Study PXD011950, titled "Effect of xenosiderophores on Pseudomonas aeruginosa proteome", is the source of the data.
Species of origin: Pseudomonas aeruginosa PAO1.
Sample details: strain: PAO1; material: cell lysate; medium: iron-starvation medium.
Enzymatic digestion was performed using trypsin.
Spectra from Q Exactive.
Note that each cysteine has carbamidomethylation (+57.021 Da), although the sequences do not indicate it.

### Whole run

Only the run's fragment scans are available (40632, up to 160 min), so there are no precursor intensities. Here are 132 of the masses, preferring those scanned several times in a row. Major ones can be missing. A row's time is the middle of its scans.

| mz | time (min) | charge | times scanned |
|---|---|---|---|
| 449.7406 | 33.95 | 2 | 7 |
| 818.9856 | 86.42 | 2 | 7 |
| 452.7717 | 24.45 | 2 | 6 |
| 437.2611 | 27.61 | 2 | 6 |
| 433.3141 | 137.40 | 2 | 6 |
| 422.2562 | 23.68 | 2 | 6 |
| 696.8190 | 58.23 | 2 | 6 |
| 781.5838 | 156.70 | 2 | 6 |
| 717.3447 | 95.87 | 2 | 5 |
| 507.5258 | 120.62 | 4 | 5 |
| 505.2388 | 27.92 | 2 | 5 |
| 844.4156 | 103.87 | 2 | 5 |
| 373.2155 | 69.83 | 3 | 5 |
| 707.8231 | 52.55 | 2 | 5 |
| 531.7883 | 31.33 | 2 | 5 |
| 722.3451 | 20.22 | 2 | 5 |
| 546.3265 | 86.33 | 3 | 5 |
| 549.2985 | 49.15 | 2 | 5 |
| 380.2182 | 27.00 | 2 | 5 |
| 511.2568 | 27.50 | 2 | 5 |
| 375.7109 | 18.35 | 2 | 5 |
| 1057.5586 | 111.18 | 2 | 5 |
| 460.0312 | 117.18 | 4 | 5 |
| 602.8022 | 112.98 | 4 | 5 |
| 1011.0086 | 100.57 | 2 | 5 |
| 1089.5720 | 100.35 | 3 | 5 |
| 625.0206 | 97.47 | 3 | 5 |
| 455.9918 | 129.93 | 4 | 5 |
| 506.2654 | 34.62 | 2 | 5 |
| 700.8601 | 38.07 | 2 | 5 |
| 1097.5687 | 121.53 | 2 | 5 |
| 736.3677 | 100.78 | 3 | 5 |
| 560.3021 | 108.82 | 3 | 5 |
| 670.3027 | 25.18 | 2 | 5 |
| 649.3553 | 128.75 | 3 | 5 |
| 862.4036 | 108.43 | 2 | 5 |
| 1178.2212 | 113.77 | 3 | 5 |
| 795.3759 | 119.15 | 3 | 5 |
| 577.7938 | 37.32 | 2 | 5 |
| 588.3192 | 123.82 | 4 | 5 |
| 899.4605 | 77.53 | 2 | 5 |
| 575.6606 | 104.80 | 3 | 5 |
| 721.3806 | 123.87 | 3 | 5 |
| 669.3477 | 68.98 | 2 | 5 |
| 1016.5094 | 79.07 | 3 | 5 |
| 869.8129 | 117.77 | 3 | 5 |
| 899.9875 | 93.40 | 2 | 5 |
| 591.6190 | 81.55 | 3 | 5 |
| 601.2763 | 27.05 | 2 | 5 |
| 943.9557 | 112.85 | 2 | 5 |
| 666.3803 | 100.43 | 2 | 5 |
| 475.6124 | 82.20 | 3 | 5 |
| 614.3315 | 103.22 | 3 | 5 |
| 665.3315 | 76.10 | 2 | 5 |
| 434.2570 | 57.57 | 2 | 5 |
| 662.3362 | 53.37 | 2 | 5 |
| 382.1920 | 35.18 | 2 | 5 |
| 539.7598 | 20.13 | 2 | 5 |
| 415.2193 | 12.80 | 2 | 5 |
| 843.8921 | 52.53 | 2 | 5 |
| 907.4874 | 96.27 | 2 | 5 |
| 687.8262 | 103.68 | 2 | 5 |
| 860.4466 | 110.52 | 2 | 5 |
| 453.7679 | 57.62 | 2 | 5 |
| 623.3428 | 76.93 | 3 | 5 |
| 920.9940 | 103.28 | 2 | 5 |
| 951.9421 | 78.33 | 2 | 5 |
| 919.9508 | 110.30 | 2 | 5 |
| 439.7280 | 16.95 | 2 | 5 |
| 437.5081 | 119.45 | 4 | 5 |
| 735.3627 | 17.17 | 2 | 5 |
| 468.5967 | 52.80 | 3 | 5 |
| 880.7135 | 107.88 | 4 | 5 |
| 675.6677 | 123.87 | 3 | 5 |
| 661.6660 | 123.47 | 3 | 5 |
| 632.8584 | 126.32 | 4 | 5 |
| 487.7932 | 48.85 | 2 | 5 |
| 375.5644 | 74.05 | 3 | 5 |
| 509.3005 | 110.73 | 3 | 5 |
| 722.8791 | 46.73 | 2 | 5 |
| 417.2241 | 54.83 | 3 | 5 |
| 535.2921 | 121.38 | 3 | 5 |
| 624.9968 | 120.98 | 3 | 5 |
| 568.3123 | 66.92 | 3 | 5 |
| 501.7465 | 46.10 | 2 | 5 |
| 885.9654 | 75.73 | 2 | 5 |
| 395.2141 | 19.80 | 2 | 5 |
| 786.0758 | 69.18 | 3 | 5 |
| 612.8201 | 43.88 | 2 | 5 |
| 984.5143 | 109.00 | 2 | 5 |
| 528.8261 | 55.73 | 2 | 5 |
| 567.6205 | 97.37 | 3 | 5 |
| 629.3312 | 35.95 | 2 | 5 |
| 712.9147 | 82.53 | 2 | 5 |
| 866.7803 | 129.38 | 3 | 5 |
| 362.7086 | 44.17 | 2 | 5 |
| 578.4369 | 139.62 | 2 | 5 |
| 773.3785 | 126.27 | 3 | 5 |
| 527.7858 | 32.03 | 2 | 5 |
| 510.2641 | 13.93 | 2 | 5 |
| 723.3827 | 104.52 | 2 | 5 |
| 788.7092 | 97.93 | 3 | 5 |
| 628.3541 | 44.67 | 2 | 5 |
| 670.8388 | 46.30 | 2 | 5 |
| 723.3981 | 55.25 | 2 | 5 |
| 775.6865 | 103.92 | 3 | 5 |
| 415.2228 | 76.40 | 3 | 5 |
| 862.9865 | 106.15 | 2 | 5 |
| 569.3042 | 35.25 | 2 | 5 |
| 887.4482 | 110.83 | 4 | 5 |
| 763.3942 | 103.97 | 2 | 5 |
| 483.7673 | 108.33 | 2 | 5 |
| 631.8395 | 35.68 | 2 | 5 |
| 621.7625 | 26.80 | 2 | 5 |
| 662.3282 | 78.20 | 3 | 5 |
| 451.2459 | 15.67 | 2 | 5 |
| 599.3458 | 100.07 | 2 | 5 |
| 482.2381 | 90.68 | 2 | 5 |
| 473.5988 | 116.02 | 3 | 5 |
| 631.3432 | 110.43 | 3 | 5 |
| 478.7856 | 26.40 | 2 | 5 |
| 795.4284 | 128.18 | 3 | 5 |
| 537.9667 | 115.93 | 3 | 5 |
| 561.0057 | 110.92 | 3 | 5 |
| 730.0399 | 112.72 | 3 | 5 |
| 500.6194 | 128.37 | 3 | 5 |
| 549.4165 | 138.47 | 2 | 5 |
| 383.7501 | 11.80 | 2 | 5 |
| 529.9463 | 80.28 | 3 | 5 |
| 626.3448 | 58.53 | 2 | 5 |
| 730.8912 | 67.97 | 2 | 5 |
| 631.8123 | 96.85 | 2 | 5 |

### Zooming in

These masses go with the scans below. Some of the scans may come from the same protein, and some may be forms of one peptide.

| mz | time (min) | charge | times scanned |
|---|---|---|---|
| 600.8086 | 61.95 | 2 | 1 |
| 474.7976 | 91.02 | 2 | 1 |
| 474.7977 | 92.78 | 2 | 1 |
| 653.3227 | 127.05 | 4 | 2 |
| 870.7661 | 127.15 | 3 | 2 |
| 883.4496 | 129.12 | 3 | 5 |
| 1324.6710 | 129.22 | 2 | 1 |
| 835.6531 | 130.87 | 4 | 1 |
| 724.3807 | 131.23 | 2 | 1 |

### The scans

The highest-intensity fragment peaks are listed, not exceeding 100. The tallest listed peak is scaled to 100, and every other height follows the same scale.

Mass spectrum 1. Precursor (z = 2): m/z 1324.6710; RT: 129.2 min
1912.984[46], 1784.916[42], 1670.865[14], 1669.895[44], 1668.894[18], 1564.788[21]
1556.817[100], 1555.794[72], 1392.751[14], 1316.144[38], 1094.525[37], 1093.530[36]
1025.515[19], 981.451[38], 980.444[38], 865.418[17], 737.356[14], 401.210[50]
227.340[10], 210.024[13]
Candidate peptides:
  SLEAQAHQDLPFEQLVEALQPER (0.60)
Annotated peaks:
| m/z | ion |
|---|---|
| 1555.79 | y13+ |
| 401.21 | b4+ |
| 1316.14 | parent-NH3++ |
| 981.45 | b9+ isotope |
| 980.44 | b9+ |
| 1094.53 | b10+ isotope |
| 1093.53 | b10+ |
| 1668.89 | y14+ |
| 865.42 | b8+ |
| 737.36 | b7+ |

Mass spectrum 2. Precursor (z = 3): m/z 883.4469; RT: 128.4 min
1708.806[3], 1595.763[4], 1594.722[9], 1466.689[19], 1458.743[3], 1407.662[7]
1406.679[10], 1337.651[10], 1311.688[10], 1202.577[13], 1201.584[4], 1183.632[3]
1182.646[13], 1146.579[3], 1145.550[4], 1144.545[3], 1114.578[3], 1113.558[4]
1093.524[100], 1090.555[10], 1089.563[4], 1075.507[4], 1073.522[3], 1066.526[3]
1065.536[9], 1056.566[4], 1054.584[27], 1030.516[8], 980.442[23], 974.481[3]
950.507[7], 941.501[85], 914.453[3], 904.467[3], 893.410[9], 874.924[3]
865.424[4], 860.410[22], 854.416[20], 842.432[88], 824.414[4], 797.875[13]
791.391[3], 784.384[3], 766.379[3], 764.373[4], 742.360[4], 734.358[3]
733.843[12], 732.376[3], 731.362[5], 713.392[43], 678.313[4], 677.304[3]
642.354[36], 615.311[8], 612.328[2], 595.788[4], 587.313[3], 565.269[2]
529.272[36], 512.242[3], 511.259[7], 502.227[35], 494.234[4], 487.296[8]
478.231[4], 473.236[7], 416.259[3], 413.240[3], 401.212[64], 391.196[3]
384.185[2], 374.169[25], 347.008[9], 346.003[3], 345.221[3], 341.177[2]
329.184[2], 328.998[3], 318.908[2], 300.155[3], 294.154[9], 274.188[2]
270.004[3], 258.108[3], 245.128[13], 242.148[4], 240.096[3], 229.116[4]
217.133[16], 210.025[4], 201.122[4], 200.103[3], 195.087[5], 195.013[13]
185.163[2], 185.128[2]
Candidate peptides:
  SLEAQAHQDLPFEQLVEALQPER (0.99)
Annotated peaks:
| m/z | ion |
|---|---|
| 1093.52 | b10+ |
| 842.43 | y7+ |
| 941.50 | y8+ |
| 401.21 | y3+ |
| 713.39 | y6+ |
| 642.35 | y5+ |
| 502.23 | internal PFEQ |
| 1054.58 | y9+ |
| 374.17 | internal PFE |
| 980.44 | b9+ |
| 854.42 | b15++ |
| 1466.69 | b13+ |
| 217.13 | internal PF-CO |
| 245.13 | internal PF |
| 797.88 | b14++ |
| 1182.65 | y10+ |
| 733.84 | b13++ |
| 1337.65 | b12+ |
| 1311.69 | y11+ |
| 1594.72 | b14+ |
| 615.31 | internal PFEQL |
| 511.26 | y4-H2O+ |
| 473.24 | internal DLPF |
| 595.79 | b11++ |
| 201.12 | b2+ |
| 865.42 | b8+ |
| 824.41 | y7-H2O+ |
| 494.23 | internal HQDL |
| 229.12 | internal DL |
| 1075.51 | b10-H2O+ |
| 242.15 | internal QL |
| 413.24 | internal LVEA |
| 300.16 | internal VEA |
| 240.10 | internal EQ-H2O |
| 1458.74 | y12+ |
| 200.10 | internal AQ |
| 258.11 | internal EQ |
| 185.13 | internal AL |
| 384.19 | y3-NH3+ |
Looks chimeric with: GHVPFLDIAYQGFGNGIEEDAAAVR (3+), giving b2+ 195.09, y2+ 274.19, b3+ 294.15, y3+ 345.22, y4+ 416.26, y5+ 487.30, y7+ 731.36, y8+ 860.41, b9+ 950.51, y10+ 1030.52

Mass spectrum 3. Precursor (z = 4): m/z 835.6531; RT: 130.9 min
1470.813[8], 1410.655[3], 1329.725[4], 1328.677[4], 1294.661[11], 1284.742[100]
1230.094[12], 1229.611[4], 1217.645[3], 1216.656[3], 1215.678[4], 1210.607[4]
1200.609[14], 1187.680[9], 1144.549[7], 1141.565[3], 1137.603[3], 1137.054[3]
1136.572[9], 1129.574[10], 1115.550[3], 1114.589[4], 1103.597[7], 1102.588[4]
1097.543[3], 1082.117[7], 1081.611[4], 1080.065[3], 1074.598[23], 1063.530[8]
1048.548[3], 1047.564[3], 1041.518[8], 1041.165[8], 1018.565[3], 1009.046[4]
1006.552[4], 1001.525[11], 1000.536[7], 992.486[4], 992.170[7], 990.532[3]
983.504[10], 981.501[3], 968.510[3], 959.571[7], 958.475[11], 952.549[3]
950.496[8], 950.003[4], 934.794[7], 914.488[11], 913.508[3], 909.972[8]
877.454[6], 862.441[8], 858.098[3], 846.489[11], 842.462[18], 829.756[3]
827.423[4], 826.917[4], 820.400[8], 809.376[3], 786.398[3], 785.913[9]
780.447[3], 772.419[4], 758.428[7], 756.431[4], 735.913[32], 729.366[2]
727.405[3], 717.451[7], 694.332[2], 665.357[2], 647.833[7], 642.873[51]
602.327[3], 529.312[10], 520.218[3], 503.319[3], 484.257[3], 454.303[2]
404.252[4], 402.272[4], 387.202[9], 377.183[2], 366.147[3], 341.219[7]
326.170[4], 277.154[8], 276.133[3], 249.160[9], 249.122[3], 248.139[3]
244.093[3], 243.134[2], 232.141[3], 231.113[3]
Candidate peptides:
  SMFTAETLGEFCHGVETLKAESAPVEDALAK with an M+1 precursor (0.90)
Annotated peaks:
| m/z | ion |
|---|---|
| 842.46 | y8+ |
| 1200.61 | y12+ |
| 914.49 | y18++ |
| 1129.57 | y11+ |
| 983.50 | y10-NH3+ |
| 1136.57 | y21++ |
| 1041.17 | b29+++ |
| 1000.54 | y10+ |
| 877.45 | y17-NH3++ |
| 1229.61 | y23++ |
| 402.27 | y4+ |
| 727.41 | y7-H2O+ |
| 809.38 | b22+++ |
| 520.22 | b5-H2O+ |
| 913.51 | y9+ |
| 366.15 | b3+ |

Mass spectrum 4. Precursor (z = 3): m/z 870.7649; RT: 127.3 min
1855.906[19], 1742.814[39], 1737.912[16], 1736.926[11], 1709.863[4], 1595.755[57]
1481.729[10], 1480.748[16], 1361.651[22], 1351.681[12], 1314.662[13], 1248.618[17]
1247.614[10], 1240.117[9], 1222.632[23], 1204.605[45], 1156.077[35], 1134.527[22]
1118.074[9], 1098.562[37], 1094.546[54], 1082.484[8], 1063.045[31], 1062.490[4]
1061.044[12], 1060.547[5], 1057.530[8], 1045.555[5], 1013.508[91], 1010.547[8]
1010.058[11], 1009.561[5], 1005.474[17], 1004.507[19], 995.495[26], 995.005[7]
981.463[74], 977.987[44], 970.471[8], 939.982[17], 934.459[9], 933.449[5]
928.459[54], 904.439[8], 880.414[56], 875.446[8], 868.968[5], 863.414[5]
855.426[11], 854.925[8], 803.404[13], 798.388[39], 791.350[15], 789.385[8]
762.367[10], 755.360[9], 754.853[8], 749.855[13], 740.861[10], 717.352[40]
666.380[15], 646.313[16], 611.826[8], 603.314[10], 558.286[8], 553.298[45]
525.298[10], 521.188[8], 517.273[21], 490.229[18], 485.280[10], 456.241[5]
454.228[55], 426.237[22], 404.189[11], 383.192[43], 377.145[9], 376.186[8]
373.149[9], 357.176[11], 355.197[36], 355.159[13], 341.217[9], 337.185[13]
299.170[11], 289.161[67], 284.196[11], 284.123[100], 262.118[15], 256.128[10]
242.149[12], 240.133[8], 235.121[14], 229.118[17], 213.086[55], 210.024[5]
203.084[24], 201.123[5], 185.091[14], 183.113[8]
Candidate peptides:
  MAPDAVAVIFDEEKLTYAELDNR (0.99)
Annotated peaks:
| m/z | ion |
|---|---|
| 284.12 | internal APD |
| 1013.51 | y17++ |
| 981.46 | y8+ |
| 289.16 | y2+ |
| 1595.76 | y13+ |
| 880.41 | y7+ |
| 213.09 | internal PD |
| 454.23 | internal PDAVA |
| 928.46 | y15++ |
| 1094.55 | y9+ |
| 553.30 | internal PDAVAV |
| 1204.61 | y21++ |
| 977.99 | y16++ |
| 383.19 | internal PDAV |
| 717.35 | y6+ |
| 1742.81 | y14+ |
| 798.39 | y13++ |
| 1098.56 | y19++ |
| 1156.08 | y20++ |
| 1063.05 | y18++ |
| 203.08 | b2+ |
| 1222.63 | y10+ |
| 517.27 | y4+ |
| 1004.51 | y17-H2O++ |
| 1855.91 | y15+ |
| 229.12 | internal LD |
| 646.31 | y5+ |
| 185.09 | internal PD-CO |
| 749.86 | b14-H2O++ |
| 355.16 | internal APDA |
| 803.40 | y21+++ |
| 1351.68 | y11+ |
| 242.15 | internal AVA |
| 284.20 | internal AVI |
| 404.19 | y3+ |
| 357.18 | internal DAVA |
| 603.31 | y10-NH3++ |
| 740.86 | y12++ |
| 341.22 | internal AVAV |
| 1240.12 | y22++ |
| 611.83 | y10++ |
| 376.19 | internal IFD |
| 789.39 | y13-H2O++ |
| 521.19 | internal FDEE |
| 201.12 | internal LD-CO |

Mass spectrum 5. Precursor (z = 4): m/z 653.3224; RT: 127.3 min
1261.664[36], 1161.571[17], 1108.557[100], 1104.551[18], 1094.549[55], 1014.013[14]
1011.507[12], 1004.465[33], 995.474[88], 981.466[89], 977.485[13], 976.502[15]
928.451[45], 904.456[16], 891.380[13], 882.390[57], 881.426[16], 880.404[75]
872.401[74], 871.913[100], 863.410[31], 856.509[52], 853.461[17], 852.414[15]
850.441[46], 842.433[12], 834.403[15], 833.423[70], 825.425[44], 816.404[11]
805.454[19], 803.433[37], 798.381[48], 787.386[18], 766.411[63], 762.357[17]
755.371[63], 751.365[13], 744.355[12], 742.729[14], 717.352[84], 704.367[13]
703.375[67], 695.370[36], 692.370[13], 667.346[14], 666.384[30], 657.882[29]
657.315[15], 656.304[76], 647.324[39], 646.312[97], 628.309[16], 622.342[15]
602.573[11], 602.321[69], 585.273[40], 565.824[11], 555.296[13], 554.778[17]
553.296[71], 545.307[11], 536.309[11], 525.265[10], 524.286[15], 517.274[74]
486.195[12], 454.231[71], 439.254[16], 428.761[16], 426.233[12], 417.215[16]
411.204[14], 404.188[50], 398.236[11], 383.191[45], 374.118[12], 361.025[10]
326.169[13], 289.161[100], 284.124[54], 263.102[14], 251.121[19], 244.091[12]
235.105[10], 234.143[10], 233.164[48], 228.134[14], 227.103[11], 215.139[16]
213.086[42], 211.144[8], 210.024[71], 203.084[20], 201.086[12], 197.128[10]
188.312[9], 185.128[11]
Same neutral mass as scan 4, at another charge and at about the same time. Shared peaks include that scan's y4+, y5+, y6+, y7+, y8+, y9+, y13++ and y15++.
Candidate peptides:
  MAPDAVAVIFDEEKLTYAELDNR (0.99)
Annotated peaks:
| m/z | ion |
|---|---|
| 289.16 | y2+ |
| 871.91 | y14++ |
| 646.31 | y5+ |
| 981.47 | y8+ |
| 717.35 | y6+ |
| 656.30 | b7+ |
| 880.40 | y7+ |
| 517.27 | y4+ |
| 553.30 | internal PDAVAV |
| 454.23 | internal PDAVA |
| 755.37 | b8+ |
| 1094.55 | y9+ |
| 284.12 | internal APD |
| 404.19 | y3+ |
| 798.38 | y13++ |
| 850.44 | b9-H2O+ |
| 928.45 | y15++ |
| 383.19 | internal PDAV |
| 585.27 | b6+ |
| 863.41 | y14-NH3++ |
| 203.08 | b2+ |
| 1161.57 | b21++ |
| 628.31 | y5-H2O+ |
| 667.35 | y11-H2O++ |
| 374.12 | internal DEE |
| 486.20 | b5+ |
Looks chimeric with: HIGLSNETPWGTMTFLR (3+), giving y7+ 825.43, b8+ 852.41, y8+ 1011.51, y9+ 1108.56

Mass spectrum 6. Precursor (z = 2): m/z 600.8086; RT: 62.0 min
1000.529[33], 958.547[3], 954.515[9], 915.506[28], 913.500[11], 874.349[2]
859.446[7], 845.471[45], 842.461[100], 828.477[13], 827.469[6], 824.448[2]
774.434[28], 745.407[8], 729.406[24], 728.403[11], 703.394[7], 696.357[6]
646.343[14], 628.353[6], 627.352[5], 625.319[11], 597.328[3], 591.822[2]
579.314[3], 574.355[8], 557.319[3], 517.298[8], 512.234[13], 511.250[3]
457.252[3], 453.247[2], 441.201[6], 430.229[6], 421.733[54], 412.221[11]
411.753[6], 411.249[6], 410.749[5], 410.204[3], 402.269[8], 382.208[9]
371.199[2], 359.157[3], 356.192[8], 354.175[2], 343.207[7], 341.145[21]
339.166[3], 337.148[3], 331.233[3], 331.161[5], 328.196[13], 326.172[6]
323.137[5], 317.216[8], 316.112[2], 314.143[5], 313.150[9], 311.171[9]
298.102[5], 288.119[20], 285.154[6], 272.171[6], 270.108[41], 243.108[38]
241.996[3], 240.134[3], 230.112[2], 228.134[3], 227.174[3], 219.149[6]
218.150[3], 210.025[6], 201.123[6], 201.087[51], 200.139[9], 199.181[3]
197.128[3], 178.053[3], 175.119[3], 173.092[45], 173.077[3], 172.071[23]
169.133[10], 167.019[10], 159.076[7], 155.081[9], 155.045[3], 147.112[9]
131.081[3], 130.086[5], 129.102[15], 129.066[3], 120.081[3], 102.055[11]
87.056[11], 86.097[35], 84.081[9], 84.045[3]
Candidate peptides:
  AESAPVEDALAK (0.99)
Annotated peaks:
| m/z | ion |
|---|---|
| 842.46 | y8+ |
| 421.73 | y8++ |
| 201.09 | b2+ |
| 173.09 | a2+ |
| 270.11 | b3-H2O+ |
| 86.10 | imm(L/I) |
| 1000.53 | y10+ |
| 341.15 | b4-H2O+ |
| 288.12 | b3+ |
| 129.10 | y1-H2O+ |
| 646.34 | y6+ |
| 512.23 | internal PVEDA |
| 913.50 | y9+ |
| 102.06 | imm(E) |
| 625.32 | internal PVEDAL |
| 169.13 | internal PV-CO |
| 147.11 | y1+ |
| 200.14 | y2-H2O+ |
| 84.08 | imm(K-NH3) |
| 402.27 | y4+ |
| 745.41 | y7+ |
| 517.30 | y5+ |
| 159.08 | internal SA |
| 441.20 | internal PVED |
| 326.17 | internal PVE |
| 201.12 | y2-NH3+ |
| 130.09 | y1-NH3+ |
| 331.16 | a4+ |
| 298.10 | internal EDA-H2O |
| 131.08 | internal SA-CO |
| 197.13 | internal PV |
| 457.25 | y9++ |
| 84.05 | imm(E-H2O) |
| 218.15 | y2+ |
| 331.23 | y3+ |
| 359.16 | b4+ |
| 316.11 | internal EDA |
| 824.45 | y8-H2O+ |
Looks chimeric with: GNISVTANVAPR (2+), giving b2+ 172.07, y1+ 175.12, y2+ 272.17, b3+ 285.15, y3+ 343.21, y6+ 627.35, y7+ 728.40, y8+ 827.47

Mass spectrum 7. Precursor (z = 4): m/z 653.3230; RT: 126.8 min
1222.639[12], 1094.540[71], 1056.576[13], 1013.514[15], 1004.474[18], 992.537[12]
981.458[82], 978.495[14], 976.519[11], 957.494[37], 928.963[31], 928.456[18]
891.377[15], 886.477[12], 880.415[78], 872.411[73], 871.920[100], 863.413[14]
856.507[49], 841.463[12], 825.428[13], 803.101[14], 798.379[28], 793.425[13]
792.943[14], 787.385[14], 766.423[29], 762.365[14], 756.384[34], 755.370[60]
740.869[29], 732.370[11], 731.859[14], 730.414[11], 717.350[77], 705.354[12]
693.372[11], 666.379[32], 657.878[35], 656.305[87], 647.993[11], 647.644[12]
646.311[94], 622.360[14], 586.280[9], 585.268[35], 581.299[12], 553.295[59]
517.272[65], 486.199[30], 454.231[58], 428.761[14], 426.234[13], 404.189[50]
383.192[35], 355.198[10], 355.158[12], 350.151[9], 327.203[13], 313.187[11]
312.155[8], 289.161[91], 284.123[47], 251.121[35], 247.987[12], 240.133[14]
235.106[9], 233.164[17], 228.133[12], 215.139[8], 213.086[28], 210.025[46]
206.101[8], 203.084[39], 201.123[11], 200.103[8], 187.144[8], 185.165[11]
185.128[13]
Same precursor as scan 5 and at about the same time. Recurring here: that scan's y5+, y6+, y7+, y8+, y9+, y13++, y14++ and y15++.
Candidate peptides:
  MAPDAVAVIFDEEKLTYAELDNR (0.99)
Annotated peaks:
| m/z | ion |
|---|---|
| 871.92 | y14++ |
| 646.31 | y5+ |
| 289.16 | y2+ |
| 656.31 | b7+ |
| 981.46 | y8+ |
| 880.42 | y7+ |
| 717.35 | y6+ |
| 1094.54 | y9+ |
| 517.27 | y4+ |
| 755.37 | b8+ |
| 553.30 | internal PDAVAV |
| 454.23 | internal PDAVA |
| 404.19 | y3+ |
| 284.12 | internal APD |
| 203.08 | b2+ |
| 383.19 | internal PDAV |
| 585.27 | b6+ |
| 928.96 | y15++ isotope |
| 486.20 | b5+ |
| 740.87 | y12++ |
| 213.09 | internal PD |
| 798.38 | y13++ |
| 928.46 | y15++ |
| 1013.51 | y17++ |
| 731.86 | y12-H2O++ |
| 1222.64 | y10+ |
| 355.16 | internal APDA |
| 235.11 | internal YA |
| 187.14 | internal LT-CO |
| 215.14 | internal LT |

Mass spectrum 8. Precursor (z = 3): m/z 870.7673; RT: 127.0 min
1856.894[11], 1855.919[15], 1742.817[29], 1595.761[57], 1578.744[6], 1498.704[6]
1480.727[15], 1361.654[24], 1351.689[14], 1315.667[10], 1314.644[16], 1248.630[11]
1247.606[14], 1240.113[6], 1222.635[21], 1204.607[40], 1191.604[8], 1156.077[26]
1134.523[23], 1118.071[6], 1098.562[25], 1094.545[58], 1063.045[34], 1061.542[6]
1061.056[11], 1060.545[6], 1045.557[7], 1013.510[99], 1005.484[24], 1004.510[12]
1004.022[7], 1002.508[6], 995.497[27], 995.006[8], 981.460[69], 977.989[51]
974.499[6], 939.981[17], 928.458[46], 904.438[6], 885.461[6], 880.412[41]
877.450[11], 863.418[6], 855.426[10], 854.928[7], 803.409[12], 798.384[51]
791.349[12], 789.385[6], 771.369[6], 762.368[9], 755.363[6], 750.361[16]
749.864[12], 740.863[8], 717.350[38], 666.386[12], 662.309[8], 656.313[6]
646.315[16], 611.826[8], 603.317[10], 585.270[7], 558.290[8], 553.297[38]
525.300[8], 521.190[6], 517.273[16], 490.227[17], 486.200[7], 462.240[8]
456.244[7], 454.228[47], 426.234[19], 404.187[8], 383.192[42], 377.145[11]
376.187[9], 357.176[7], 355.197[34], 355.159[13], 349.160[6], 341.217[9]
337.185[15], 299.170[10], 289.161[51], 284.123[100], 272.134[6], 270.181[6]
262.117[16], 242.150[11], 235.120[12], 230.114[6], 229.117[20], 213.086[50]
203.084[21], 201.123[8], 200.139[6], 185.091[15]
Same precursor as scan 4 and at about the same time. Shared peaks include scan 4's y15++, y16++, y17++, y18++, y19++, y20++, y21++ and y22++.
Candidate peptides:
  MAPDAVAVIFDEEKLTYAELDNR (0.99)
Annotated peaks:
| m/z | ion |
|---|---|
| 284.12 | internal APD |
| 1013.51 | y17++ |
| 981.46 | y8+ |
| 1094.55 | y9+ |
| 1595.76 | y13+ |
| 798.38 | y13++ |
| 289.16 | y2+ |
| 977.99 | y16++ |
| 213.09 | internal PD |
| 454.23 | internal PDAVA |
| 928.46 | y15++ |
| 383.19 | internal PDAV |
| 880.41 | y7+ |
| 1204.61 | y21++ |
| 717.35 | y6+ |
| 553.30 | internal PDAVAV |
| 1063.05 | y18++ |
| 1742.82 | y14+ |
| 1156.08 | y20++ |
| 1098.56 | y19++ |
| 203.08 | b2+ |
| 1222.64 | y10+ |
| 229.12 | internal LD |
| 517.27 | y4+ |
| 750.36 | b14-NH3++ |
| 646.32 | y5+ |
| 185.09 | internal PD-CO |
| 1480.73 | y12+ |
| 1855.92 | y15+ |
| 1351.69 | y11+ |
| 355.16 | internal APDA |
| 749.86 | b14-H2O++ |
| 1004.51 | y17-H2O++ |
| 242.15 | internal AVA |
| 603.32 | y10-NH3++ |
| 341.22 | internal AVAV |
| 376.19 | internal IFD |
| 201.12 | internal LD-CO |
| 740.86 | y12++ |
| 611.83 | y10++ |
| 404.19 | y3+ |
| 585.27 | b6+ |
| 357.18 | internal DAVA |
| 486.20 | b5+ |
| 789.39 | y13-H2O++ |
| 1498.70 | b14-H2O+ |
| 521.19 | internal FDEE |
| 1240.11 | y22++ |
| 272.13 | y2-NH3+ |
| 270.18 | internal VAV |
| 656.31 | b7+ |
| 755.36 | b8+ |
| 1578.74 | y13-NH3+ |

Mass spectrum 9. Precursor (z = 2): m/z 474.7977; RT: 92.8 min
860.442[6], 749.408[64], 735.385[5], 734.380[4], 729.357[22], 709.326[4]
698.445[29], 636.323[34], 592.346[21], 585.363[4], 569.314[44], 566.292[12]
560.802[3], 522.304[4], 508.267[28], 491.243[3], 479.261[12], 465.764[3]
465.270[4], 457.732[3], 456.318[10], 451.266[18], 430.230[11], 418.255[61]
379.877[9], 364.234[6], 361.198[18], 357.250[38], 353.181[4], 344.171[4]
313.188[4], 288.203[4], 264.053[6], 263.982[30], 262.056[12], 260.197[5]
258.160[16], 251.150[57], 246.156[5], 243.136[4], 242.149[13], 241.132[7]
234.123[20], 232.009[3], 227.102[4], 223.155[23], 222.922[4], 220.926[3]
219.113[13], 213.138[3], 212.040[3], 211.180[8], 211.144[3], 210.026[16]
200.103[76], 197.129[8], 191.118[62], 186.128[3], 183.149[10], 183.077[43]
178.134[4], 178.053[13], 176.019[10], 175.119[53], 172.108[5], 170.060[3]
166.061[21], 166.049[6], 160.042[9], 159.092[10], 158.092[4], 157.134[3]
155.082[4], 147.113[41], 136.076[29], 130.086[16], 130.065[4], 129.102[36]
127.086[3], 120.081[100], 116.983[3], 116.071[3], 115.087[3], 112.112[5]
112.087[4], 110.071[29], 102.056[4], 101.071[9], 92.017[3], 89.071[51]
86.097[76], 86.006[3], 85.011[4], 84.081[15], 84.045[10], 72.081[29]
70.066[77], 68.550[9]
Candidate peptides:
  LHLEVPIK (0.99)
Annotated peaks:
| m/z | ion |
|---|---|
| 70.07 | imm(P) |
| 86.10 | imm(L/I) |
| 418.26 | y7++ |
| 251.15 | b2+ |
| 147.11 | y1+ |
| 357.25 | y3+ |
| 129.10 | y1-H2O+ |
| 110.07 | imm(H) |
| 72.08 | imm(V) |
| 698.45 | y6+ |
| 223.16 | a2+ |
| 592.35 | b5+ |
| 130.09 | y1-NH3+ |
| 84.08 | imm(K-NH3) |
| 479.26 | internal HLEV |
| 456.32 | y4+ |
| 84.05 | imm(E-H2O) |
| 364.23 | b3+ |
| 260.20 | y2+ |
| 585.36 | y5+ |
| 102.06 | imm(E) |
Looks chimeric with: AQLQFWR (2+), giving y1+ 175.12, b2+ 200.10, b3+ 313.19, y2+ 361.20, y3+ 508.27, y4+ 636.32, y5+ 749.41

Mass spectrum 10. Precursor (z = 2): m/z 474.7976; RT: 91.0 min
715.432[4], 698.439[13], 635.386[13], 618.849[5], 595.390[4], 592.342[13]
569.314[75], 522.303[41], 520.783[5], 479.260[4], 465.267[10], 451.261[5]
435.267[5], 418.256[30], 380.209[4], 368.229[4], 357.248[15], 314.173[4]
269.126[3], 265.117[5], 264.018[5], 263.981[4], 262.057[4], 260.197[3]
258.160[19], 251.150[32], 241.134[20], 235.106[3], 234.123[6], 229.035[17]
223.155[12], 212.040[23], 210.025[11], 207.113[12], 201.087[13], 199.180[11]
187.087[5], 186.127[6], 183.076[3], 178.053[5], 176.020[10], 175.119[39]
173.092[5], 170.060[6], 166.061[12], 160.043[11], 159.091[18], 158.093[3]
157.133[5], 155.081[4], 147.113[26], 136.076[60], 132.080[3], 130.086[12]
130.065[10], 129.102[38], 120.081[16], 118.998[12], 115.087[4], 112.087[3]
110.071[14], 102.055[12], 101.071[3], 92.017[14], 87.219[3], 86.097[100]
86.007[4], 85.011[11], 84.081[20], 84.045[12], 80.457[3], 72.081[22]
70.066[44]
Same precursor as scan 9, but 2 min earlier. Recurring here: that scan's b2+, b5+, y1+, y2+, y3+, y6+ and y7++.
Candidate peptides:
  LHLEVPIK (0.95)
Annotated peaks:
| m/z | ion |
|---|---|
| 86.10 | imm(L/I) |
| 70.07 | imm(P) |
| 129.10 | y1-H2O+ |
| 251.15 | b2+ |
| 418.26 | y7++ |
| 147.11 | y1+ |
| 72.08 | imm(V) |
| 84.08 | imm(K-NH3) |
| 357.25 | y3+ |
| 110.07 | imm(H) |
| 698.44 | y6+ |
| 592.34 | b5+ |
| 102.06 | imm(E) |
| 84.05 | imm(E-H2O) |
| 130.09 | y1-NH3+ |
| 223.16 | a2+ |
| 479.26 | internal HLEV |
| 260.20 | y2+ |

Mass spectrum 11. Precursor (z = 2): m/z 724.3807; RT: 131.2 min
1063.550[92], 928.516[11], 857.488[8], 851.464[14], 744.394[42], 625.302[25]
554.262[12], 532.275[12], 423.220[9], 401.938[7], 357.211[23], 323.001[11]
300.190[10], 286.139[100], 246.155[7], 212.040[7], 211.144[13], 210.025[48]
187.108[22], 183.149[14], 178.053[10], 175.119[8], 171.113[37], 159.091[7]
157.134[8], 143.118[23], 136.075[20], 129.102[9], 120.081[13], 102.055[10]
Candidate peptides:
  GLDVPDLLAMFEK (0.99)
Annotated peaks:
| m/z | ion |
|---|---|
| 286.14 | b3+ |
| 1063.55 | y9+ |
| 171.11 | b2+ |
| 625.30 | y5+ |
| 143.12 | a2+ |
| 851.46 | y7+ |
| 120.08 | imm(F) |
| 554.26 | y4+ |
| 532.28 | y9++ |
| 102.06 | imm(E) |
| 129.10 | y1-H2O+ |
| 423.22 | y3+ |

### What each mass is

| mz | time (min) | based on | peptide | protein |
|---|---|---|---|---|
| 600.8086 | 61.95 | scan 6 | AESAPVEDALAK | pvdJ |
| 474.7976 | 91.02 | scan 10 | LHLEVPIK | pvdJ |
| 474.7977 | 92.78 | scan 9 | LHLEVPIK | pvdJ |
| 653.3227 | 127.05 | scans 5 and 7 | MAPDAVAVIFDEEKLTYAELDNR | pvdJ |
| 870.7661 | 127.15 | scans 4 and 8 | MAPDAVAVIFDEEKLTYAELDNR | pvdJ |
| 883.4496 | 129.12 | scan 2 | SLEAQAHQDLPFEQLVEALQPER | pvdJ |
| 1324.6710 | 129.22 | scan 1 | SLEAQAHQDLPFEQLVEALQPER (uncertain) | pvdJ, if the peptide is right |
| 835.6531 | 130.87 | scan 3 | SMFTAETLGEFCHGVETLKAESAPVEDALAK with an M+1 precursor | pvdJ |
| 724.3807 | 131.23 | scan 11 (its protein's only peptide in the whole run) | GLDVPDLLAMFEK | Probable ATP-binding component of ABC transporter (Q9HXG6) (rests on one peptide) |

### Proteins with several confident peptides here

- Scans 2, 3, 4, 5, 6, 7, 8, 9 and 10: 5 peptides of PvdJ (pvdJ, Q9I181). These scans cover residues 1390-1412, 1547-1569 and 2101-2139 of its 2157 residues. Scan 1 may belong here too.